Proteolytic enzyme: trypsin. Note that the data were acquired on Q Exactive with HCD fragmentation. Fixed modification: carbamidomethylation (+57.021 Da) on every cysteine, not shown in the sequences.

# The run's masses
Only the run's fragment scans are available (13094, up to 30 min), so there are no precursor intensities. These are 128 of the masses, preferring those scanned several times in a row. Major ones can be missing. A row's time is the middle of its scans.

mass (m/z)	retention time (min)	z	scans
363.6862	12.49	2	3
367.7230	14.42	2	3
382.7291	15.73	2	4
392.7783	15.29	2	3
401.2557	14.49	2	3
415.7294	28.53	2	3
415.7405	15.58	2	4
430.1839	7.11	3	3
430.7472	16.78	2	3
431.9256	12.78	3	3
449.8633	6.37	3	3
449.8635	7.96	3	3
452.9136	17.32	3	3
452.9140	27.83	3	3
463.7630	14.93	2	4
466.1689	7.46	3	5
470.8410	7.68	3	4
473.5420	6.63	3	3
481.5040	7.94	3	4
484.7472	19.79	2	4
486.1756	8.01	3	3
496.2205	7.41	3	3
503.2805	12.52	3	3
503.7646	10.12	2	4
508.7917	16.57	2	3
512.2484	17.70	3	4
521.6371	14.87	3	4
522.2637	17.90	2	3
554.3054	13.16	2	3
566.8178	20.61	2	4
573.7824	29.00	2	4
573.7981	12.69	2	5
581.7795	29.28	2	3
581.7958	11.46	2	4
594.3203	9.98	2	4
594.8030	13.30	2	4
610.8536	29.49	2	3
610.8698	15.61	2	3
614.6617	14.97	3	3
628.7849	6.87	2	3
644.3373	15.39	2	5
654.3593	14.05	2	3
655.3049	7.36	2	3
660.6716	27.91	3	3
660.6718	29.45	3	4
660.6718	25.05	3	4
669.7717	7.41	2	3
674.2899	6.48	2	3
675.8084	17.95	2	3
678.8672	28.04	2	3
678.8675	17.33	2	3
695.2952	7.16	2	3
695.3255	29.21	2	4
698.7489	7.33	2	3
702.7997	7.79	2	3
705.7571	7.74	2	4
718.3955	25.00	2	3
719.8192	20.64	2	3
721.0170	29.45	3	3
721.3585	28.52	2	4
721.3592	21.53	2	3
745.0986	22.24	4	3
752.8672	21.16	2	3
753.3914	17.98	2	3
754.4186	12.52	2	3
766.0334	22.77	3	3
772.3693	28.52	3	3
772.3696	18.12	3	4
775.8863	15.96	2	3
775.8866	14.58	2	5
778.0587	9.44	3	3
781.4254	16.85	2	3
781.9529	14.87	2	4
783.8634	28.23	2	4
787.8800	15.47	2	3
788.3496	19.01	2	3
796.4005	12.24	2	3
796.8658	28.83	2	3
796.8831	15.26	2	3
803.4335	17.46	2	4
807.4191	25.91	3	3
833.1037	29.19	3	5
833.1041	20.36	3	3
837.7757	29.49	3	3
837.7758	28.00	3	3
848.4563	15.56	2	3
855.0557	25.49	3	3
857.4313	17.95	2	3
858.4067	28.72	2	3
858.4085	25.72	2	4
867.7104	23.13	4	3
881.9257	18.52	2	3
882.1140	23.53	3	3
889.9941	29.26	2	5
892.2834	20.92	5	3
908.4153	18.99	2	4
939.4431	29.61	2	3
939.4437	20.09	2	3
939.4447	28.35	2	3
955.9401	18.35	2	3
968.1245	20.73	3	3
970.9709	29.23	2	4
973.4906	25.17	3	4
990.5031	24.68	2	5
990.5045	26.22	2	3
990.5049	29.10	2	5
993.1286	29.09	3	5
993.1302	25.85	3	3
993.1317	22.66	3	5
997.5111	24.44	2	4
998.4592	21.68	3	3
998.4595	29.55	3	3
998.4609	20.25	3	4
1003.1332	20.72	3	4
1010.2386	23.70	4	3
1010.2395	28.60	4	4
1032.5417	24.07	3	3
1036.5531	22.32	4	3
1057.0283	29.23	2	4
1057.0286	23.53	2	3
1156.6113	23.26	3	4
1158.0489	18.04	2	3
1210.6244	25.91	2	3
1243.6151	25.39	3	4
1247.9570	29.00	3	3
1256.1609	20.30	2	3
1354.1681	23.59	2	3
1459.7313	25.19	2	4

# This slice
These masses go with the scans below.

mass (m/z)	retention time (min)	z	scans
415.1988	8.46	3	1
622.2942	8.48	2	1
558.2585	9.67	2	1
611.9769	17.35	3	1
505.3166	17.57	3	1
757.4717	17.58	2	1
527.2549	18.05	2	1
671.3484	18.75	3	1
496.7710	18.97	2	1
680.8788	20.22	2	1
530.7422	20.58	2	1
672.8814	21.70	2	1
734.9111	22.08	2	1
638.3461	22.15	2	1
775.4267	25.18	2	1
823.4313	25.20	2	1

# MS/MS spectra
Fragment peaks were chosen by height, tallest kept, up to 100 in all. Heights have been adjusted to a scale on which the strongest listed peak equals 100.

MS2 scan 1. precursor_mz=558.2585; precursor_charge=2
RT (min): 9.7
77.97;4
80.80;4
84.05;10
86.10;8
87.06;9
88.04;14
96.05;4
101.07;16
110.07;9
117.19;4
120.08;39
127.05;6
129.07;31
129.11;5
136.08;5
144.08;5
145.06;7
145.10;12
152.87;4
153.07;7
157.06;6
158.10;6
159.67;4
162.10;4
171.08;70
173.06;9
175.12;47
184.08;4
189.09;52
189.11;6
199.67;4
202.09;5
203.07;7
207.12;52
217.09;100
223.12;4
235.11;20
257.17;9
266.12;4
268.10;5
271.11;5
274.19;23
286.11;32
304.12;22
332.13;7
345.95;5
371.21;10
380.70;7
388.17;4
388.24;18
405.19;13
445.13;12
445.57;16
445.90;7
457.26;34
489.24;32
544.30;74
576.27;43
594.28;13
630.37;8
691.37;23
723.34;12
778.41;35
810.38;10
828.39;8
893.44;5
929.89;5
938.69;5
Peak labels: no ion series assigned
Top hit: no confident match

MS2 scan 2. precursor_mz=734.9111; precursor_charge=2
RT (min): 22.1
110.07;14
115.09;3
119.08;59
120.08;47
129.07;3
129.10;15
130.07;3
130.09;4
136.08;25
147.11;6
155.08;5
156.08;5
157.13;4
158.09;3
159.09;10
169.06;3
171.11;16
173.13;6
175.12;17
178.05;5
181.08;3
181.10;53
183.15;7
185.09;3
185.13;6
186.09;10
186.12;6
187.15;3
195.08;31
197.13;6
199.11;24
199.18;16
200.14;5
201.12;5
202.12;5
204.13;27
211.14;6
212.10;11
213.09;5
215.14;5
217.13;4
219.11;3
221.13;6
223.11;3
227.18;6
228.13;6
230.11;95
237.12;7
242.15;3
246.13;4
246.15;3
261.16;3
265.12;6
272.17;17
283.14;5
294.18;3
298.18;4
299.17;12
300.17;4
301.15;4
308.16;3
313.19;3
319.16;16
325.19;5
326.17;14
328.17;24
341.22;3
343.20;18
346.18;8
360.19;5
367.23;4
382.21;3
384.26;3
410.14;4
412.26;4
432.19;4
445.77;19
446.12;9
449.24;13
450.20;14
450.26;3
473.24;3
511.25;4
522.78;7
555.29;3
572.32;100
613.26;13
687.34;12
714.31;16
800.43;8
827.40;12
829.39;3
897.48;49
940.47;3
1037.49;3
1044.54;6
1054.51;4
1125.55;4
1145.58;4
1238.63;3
Peak labels:
120.08,immonium F
158.09,y1-17
175.12,y1
199.18,a2
227.18,b2
246.15,y2
283.14,internal TQA-18
301.15,internal TQA
326.17,internal PLD
328.17,internal PTF-18
346.18,internal PTF
449.24,y8(2+)
473.24,internal FPLD
522.78,y9(2+)
555.29,y5-17
572.32,y5
687.34,y6
800.43,y7
897.48,y8
1044.54,y9
Top hit: LLPTFPLDPTQAR
ID confidence: confident, 99%
Probable co-eluting peptide: TQLANLLTYMDGK/2 at m/z 734.38, with y1 147.11, y2 204.13, b2 230.11, y3 319.16, b3 343.20, y4 450.20, y5 613.26, y6 714.31, y7 827.40, y10 1125.55

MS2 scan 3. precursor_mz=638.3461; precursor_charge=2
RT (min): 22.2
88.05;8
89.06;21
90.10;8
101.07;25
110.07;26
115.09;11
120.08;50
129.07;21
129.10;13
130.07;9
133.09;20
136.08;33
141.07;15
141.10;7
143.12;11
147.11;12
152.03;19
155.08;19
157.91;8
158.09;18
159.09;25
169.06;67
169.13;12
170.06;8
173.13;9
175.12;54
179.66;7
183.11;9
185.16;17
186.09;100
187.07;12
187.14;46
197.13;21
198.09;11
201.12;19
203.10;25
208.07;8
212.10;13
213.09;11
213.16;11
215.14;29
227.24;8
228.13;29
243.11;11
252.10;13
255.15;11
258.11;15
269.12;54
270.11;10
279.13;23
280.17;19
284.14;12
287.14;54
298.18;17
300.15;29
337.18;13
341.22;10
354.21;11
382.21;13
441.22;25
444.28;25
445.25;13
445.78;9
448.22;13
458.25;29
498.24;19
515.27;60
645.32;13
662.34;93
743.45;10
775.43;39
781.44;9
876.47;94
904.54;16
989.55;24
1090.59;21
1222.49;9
Peak labels:
101.07,immonium Q
120.08,immonium F
155.08,internal GP
158.09,a2
159.09,immonium W
169.06,b2-17
170.06,b2-17 13C
175.12,y1
186.09,b2
187.14,internal TL-28
197.13,internal TL-18
215.14,internal TL
269.12,b3-18
270.11,b3-17
284.14,internal PW
287.14,b3
382.21,b4-18
441.22,y3-17
458.25,y3
498.24,y4-17
515.27,y4
645.32,y5-17
662.34,y5
775.43,y6
876.47,y7
989.55,y8
1090.59,y9
Top hit: GQTLTIFGPWR
ID confidence: confident, 99%

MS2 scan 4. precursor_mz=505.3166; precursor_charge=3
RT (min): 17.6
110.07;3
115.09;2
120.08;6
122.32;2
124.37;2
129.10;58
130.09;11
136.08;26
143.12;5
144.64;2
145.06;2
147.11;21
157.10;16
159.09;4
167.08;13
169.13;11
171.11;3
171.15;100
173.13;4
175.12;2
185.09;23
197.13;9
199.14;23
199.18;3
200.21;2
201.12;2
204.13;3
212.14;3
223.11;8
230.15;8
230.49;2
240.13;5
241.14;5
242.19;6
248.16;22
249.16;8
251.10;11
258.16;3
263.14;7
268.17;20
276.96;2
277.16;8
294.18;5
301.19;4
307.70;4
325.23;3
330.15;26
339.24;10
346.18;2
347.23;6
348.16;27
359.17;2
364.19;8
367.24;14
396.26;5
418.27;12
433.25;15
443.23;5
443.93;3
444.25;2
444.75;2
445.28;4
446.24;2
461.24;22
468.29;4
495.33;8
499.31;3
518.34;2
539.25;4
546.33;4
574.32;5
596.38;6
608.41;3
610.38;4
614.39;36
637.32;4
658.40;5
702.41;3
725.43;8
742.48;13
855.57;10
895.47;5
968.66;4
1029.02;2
Peak labels:
129.10,y1-18
130.09,y1-17
136.08,immonium Y
147.11,y1
171.15,a2
199.14,b2
201.12,y4-17(2+)
230.15,y2-18
248.16,y2
268.17,internal PVA
307.70,y6(2+)
325.23,internal KPV
330.15,internal PSY-18
339.24,internal LKP
346.18,internal SYL-18
347.23,y3
348.16,internal PSY
364.19,internal SYL
367.24,internal PVAV
396.26,internal KPVA
418.27,y4
461.24,internal PSYL
468.29,internal PVAVT
499.31,b9(2+)
518.34,internal YLLK
574.32,internal PSYLL
596.38,y6-18
614.39,y6
658.40,y12(2+)
742.48,y7
855.57,y8
968.66,y9
Top hit: VVPSYLLKPVAVTK
ID confidence: confident, 99%

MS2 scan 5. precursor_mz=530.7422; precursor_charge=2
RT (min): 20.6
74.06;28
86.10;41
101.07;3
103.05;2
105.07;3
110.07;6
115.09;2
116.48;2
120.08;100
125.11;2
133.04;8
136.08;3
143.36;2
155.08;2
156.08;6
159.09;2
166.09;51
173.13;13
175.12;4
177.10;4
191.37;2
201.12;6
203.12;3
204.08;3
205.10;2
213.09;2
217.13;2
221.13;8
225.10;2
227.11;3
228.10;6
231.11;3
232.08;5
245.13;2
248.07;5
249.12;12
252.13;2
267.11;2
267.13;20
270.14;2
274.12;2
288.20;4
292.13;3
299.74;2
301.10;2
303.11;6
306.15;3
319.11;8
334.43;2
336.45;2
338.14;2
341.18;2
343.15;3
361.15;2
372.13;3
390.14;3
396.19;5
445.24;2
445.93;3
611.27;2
Peak labels: no ion series assigned
Top hit: unknown

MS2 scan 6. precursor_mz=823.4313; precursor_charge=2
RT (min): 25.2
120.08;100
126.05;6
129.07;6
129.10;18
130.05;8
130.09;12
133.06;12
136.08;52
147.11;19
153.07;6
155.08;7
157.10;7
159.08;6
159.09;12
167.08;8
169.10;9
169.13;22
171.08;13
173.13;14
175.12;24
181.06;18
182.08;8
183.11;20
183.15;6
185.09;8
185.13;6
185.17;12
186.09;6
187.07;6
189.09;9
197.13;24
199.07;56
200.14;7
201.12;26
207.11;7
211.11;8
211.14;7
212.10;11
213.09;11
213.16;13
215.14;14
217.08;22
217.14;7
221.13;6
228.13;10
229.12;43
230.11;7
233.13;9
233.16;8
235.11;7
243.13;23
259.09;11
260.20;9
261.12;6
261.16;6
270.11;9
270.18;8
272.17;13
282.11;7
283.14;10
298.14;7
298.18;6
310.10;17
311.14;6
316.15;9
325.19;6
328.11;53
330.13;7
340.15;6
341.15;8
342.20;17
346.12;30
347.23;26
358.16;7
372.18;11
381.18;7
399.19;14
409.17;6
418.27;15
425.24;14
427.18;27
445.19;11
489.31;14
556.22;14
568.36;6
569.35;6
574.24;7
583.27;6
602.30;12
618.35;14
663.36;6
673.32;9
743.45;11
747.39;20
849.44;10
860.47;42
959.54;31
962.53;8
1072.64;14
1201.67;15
Peak labels:
129.10,y1-18
130.09,y1-17
147.11,y1
189.09,a2
199.07,b2-18
212.10,internal AAS-18
217.08,b2
230.11,internal AAS
260.20,y2
298.14,internal SEV-18
316.15,internal SEV
328.11,b3-18
330.13,internal EEA
340.15,internal EVE-18
342.20,internal VEL
346.12,b3
347.23,y3
358.16,internal EVE
372.18,internal IEE
418.27,y4
427.18,b4-18
445.19,b4
489.31,y5
556.22,b5-18
574.24,b5
618.35,y6
747.39,y7
860.47,y8
959.54,y9
1072.64,y10
1201.67,y11
Top hit: ESEVELVIEEAASLK
ID confidence: confident, 99%

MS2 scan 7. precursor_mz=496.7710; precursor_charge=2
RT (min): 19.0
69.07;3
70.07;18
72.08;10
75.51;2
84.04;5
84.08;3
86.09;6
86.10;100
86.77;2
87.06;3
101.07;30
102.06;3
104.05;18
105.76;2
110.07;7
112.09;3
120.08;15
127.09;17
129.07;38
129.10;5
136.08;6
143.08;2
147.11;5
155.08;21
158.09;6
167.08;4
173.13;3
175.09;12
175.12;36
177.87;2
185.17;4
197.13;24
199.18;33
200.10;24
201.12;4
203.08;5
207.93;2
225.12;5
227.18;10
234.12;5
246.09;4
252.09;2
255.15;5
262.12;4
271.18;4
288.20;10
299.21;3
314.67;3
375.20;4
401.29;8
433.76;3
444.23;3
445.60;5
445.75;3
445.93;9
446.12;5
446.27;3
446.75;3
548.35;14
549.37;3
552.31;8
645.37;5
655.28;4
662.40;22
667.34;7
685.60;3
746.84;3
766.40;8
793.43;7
Peak labels:
86.10,immonium L/I
87.06,immonium N
101.07,a2
104.05,immonium M
112.09,immonium R-17
120.08,immonium F
129.07,b2
143.08,internal AA
158.09,y1-17
175.09,internal AM-28
175.12,y1
199.18,internal IL-28
200.10,b3
203.08,internal AM
227.18,internal IL
234.12,internal NF-28
246.09,internal MN
262.12,internal NF
271.18,y2-17
288.20,y2
375.20,internal NFI
401.29,y3
548.35,y4
645.37,y5-17
662.40,y5
793.43,y6
Top hit: GAAMNFILR
ID confidence: confident, 99%

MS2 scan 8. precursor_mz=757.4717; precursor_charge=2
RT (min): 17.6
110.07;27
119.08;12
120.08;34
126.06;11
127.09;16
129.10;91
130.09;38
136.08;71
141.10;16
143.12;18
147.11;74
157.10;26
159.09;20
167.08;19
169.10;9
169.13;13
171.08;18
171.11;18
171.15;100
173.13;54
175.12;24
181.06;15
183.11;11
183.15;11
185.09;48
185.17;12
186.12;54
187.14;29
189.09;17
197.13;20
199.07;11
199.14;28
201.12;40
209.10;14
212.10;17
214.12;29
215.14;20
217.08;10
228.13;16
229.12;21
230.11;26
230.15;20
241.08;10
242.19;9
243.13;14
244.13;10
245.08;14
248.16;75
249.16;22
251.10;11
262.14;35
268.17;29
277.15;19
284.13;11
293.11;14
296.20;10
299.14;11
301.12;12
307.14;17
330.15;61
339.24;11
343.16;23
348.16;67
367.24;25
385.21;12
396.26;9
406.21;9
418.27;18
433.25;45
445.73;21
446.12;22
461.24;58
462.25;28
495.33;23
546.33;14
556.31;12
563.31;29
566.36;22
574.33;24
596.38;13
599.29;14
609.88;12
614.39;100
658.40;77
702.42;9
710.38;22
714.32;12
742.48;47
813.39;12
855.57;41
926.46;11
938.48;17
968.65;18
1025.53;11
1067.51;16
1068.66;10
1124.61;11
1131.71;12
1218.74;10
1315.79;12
The same neutral mass as scan 4, at another charge and at about the same time. The peaks in common include scan 4's y1, y2, y4, y6, y7, y8, y9 and y12(2+).
Peak labels:
129.10,y1-18
130.09,y1-17
136.08,immonium Y
147.11,y1
171.15,a2
199.14,b2
230.15,y2-18
248.16,y2
268.17,internal PVA
296.20,b3
330.15,internal PSY-18
339.24,internal LKP
348.16,internal PSY
367.24,internal PVAV
396.26,internal KPVA
418.27,y4
461.24,internal PSYL
566.36,y10(2+)
574.33,internal PSYLL
596.38,y6-18
609.88,y11(2+)
614.39,y6
658.40,y12(2+)
702.42,internal PSYLLK
742.48,y7
855.57,y8
968.65,y9
1131.71,y10
1218.74,y11
1315.79,y12
Top hit: VVPSYLLKPVAVTK
ID confidence: confident, 99%

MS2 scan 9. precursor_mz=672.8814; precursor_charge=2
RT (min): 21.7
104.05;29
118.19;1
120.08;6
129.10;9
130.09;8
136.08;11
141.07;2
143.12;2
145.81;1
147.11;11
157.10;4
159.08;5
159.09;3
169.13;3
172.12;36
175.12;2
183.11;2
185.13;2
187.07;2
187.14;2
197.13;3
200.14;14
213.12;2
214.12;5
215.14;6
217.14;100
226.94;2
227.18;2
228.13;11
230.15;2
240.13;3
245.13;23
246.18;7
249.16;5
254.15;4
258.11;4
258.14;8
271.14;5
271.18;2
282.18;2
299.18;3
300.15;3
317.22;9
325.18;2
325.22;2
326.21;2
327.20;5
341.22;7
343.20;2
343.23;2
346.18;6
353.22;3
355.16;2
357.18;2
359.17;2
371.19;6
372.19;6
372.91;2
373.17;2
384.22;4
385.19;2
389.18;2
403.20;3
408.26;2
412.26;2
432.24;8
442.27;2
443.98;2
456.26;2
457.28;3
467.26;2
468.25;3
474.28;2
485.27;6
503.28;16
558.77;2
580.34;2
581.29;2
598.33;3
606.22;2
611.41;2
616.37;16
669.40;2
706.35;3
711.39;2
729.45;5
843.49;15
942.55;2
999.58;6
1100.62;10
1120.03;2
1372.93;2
Peak labels: no ion series assigned
Top hit: no reliable match

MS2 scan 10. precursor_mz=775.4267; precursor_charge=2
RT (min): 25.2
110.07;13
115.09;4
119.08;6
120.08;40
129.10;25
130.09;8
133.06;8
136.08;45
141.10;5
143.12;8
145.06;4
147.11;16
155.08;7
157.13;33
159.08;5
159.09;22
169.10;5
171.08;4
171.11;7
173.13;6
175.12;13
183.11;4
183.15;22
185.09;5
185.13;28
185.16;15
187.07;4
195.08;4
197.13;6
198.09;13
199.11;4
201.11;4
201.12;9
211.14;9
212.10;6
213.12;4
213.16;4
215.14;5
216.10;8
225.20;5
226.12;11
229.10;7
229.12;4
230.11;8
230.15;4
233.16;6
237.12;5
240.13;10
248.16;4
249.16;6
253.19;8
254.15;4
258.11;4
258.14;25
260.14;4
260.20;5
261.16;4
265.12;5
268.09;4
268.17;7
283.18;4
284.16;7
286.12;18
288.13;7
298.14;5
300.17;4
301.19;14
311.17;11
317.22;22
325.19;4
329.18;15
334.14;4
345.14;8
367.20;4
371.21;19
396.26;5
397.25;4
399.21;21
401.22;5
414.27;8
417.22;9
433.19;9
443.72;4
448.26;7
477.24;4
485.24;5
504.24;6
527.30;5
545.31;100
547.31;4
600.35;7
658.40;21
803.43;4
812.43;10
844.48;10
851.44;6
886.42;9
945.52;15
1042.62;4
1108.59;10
Peak labels:
129.10,y1-18
130.09,y1-17
136.08,immonium Y
147.11,y1
157.13,a2
159.09,immonium W
185.13,b2
198.09,internal ASG-18
216.10,internal ASG
240.13,internal SGL-18
254.15,b3-18
258.14,internal SGL
260.20,y2
286.12,internal PMG
301.19,a4
311.17,b4-18
317.22,y3
329.18,b4
399.21,internal LPMG
401.22,internal TWL
448.26,y4
545.31,y5
658.40,y6
844.48,y7
945.52,y8
1108.59,y9
Top hit: LASGLYTWLPMGLK
ID confidence: confident, 99%

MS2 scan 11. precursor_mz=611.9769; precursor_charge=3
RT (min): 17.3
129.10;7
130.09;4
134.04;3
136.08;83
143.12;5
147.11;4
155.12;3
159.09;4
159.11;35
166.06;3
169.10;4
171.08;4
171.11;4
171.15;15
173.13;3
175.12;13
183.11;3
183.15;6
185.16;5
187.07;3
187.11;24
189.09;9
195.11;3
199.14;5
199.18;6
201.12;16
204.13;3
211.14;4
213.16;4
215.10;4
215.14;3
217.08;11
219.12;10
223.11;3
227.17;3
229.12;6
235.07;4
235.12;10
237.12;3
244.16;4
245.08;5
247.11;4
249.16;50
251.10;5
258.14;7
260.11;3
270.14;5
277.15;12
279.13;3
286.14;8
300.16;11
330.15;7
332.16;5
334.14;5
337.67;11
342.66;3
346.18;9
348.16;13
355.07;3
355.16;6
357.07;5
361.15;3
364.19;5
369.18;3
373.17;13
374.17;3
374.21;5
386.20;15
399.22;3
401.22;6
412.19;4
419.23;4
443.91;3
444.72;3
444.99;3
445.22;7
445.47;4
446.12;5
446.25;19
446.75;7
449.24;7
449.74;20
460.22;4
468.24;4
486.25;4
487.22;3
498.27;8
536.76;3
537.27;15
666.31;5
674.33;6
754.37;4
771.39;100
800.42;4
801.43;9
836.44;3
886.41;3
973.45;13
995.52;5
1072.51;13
Peak labels:
136.08,immonium Y
143.12,internal VA-28
159.11,internal SV-28
169.10,internal SV-18
171.11,internal VA
175.12,y1
185.16,internal IV-28
187.07,internal AD
187.11,internal SV
201.12,internal DI-28
213.16,internal IV
223.11,internal YS-28
229.12,internal DI
235.12,internal PH
249.16,a2
251.10,internal YS
258.14,internal SVA
277.15,b2
286.14,internal VAD
300.16,internal ADI
337.67,y5(2+)
346.18,b3-18
364.19,b3
373.17,internal SVAD
374.21,y3
386.20,y6(2+)
399.22,internal VADI
487.22,y8(2+)
536.76,y9(2+)
537.27,y4
674.33,y5
771.39,y6
886.41,y7
973.45,y8
1072.51,y9
Top hit: IYSVADIVSDPHYQAR
ID confidence: confident, 99%

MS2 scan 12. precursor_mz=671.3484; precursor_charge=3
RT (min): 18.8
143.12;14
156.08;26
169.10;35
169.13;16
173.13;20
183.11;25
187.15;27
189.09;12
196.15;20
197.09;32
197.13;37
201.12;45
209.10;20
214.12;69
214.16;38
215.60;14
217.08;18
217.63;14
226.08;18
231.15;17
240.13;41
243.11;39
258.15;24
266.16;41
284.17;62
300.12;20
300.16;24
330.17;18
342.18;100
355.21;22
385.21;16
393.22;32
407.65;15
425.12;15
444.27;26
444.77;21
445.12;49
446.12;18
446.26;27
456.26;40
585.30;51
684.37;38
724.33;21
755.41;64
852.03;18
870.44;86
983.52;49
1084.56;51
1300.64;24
Peak labels:
173.13,internal SL-28
183.11,internal SL-18
189.09,internal SE-28
197.09,b2-17
201.12,internal SL
209.10,internal AH
214.12,b2
217.08,internal SE
240.13,internal IGS-18
243.11,internal NQ
258.15,internal IGS
266.16,y2-18
284.17,y2
300.16,internal LDA
330.17,internal LSE
342.18,b3
355.21,y3
456.26,y4
585.30,y5
684.37,y6
755.41,y7
870.44,y8
983.52,y9
1084.56,y10
1300.64,y12
Top hit: VNQIGSLSETLDAVETAHK
ID confidence: confident, 99%

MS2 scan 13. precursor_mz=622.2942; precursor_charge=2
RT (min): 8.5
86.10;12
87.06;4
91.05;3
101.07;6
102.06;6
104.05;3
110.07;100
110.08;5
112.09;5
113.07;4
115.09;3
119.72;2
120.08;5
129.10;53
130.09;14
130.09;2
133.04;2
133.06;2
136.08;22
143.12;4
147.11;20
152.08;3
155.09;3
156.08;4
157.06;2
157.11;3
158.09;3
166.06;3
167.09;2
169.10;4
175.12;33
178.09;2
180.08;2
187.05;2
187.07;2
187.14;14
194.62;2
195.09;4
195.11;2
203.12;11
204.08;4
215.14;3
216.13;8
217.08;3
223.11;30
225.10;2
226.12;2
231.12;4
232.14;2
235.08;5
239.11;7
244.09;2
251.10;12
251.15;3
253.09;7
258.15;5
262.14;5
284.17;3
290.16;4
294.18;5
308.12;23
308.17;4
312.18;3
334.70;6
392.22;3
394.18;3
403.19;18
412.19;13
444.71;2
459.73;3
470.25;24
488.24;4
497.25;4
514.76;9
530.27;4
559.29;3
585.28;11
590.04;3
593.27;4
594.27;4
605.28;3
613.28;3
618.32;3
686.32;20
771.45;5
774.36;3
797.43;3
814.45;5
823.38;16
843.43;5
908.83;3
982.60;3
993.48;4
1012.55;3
Peak labels:
86.10,immonium L/I
110.07,immonium H
112.09,immonium R-17
136.08,immonium Y
157.11,y1-18
158.09,y1-17
175.12,y1
187.07,internal DA
217.08,internal TD
223.11,a2
225.10,internal SH
239.11,internal HT
251.10,b2
251.15,internal LH
308.12,b3
308.17,internal GLH
312.18,y2
403.19,b4-18
412.19,y7(2+)
459.73,y8-18(2+)
470.25,y4
488.24,y9-18(2+)
497.25,y9(2+)
585.28,y5
613.28,p-18(2+)
686.32,y6
823.38,y7
993.48,y9
Top hit: SYGLHTDASHR
ID confidence: confident, 99%

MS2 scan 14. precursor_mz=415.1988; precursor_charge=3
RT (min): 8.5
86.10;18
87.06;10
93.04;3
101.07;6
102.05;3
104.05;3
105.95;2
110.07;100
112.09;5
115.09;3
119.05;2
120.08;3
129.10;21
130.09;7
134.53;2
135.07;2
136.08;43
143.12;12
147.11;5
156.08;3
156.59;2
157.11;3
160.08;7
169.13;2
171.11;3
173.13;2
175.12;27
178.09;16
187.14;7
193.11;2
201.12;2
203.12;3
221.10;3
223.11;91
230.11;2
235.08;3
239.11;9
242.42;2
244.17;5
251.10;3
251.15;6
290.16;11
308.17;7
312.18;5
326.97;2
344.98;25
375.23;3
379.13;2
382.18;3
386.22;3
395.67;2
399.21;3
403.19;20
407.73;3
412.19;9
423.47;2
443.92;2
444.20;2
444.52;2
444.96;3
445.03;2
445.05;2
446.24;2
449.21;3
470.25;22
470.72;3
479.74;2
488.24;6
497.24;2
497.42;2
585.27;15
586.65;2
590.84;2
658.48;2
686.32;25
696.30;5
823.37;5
The same neutral mass as scan 13, at another charge and at about the same time. The peaks in common include that scan's y1, y2, y4, y5, y6, y7, y7(2+) and y9(2+).
Peak labels:
86.10,immonium L/I
110.07,immonium H
112.09,immonium R-17
136.08,immonium Y
143.12,internal GL-28
156.59,y2(2+)
157.11,y1-18
171.11,internal GL
175.12,y1
221.10,internal HT-18
223.11,a2
239.11,internal HT
251.10,b2
251.15,internal LH
308.17,internal GLH
312.18,y2
382.18,y3-17
399.21,y3
403.19,y7-18(2+)
412.19,y7(2+)
470.25,y4
488.24,y9-18(2+)
497.24,y9(2+)
585.27,y5
686.32,y6
823.37,y7
Top hit: SYGLHTDASHR
ID confidence: confident, 99%

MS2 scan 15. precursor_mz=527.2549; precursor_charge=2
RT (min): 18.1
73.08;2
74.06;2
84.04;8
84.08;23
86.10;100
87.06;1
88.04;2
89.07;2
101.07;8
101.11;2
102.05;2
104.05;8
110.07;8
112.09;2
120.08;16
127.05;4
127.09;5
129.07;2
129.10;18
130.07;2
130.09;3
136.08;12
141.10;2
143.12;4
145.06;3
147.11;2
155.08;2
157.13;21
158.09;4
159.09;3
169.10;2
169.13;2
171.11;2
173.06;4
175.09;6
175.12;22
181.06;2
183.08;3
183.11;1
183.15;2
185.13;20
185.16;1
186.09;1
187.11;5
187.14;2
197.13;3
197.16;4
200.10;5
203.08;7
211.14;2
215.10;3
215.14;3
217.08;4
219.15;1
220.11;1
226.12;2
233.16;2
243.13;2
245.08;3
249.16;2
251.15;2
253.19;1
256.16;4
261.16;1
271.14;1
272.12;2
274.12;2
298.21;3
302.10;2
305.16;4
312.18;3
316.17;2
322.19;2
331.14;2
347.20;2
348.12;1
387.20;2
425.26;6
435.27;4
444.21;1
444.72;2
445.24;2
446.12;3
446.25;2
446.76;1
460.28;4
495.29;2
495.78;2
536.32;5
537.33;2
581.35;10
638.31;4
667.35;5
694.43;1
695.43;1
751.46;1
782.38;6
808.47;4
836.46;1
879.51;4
Peak labels:
74.06,immonium T
86.10,immonium L/I
88.04,immonium D
104.05,immonium M
112.09,immonium R-17
120.08,immonium F
145.06,a2
158.09,y1-17
173.06,b2
175.12,y1
272.12,b3
305.16,y2-17
322.19,y2
348.12,internal DMT
435.27,y3
536.32,y4
667.35,y5
782.38,y6
Top hit: GDVDMTIFR
ID confidence: probable, 95%

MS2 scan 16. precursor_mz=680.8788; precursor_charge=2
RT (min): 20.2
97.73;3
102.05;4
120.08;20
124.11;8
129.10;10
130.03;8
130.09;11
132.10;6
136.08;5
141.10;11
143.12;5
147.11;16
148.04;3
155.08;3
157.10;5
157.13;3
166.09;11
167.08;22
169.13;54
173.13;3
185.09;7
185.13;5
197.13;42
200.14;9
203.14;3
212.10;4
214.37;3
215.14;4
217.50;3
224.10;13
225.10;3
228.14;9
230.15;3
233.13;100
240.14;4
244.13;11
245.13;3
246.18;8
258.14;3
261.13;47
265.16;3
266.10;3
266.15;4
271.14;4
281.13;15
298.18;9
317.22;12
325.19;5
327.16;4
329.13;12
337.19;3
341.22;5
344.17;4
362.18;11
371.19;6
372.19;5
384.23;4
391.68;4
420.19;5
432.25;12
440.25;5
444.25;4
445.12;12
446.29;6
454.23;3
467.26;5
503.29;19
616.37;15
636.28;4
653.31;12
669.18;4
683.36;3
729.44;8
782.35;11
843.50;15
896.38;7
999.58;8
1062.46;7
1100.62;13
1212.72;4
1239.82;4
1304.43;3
Peak labels: no ion series assigned
Top hit: no peptide assigned

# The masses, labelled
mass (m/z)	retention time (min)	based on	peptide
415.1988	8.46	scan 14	SYGLHTDASHR
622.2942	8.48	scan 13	SYGLHTDASHR
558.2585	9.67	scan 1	not assigned
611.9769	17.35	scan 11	IYSVADIVSDPHYQAR
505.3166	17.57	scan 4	VVPSYLLKPVAVTK
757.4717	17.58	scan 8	VVPSYLLKPVAVTK
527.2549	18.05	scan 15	GDVDMTIFR
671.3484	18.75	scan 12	VNQIGSLSETLDAVETAHK
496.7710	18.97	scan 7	GAAMNFILR
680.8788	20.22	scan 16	not assigned
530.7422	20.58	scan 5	not assigned
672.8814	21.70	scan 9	not assigned
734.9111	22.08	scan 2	LLPTFPLDPTQAR
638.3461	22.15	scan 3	GQTLTIFGPWR
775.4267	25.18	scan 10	LASGLYTWLPMGLK
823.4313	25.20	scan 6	ESEVELVIEEAASLK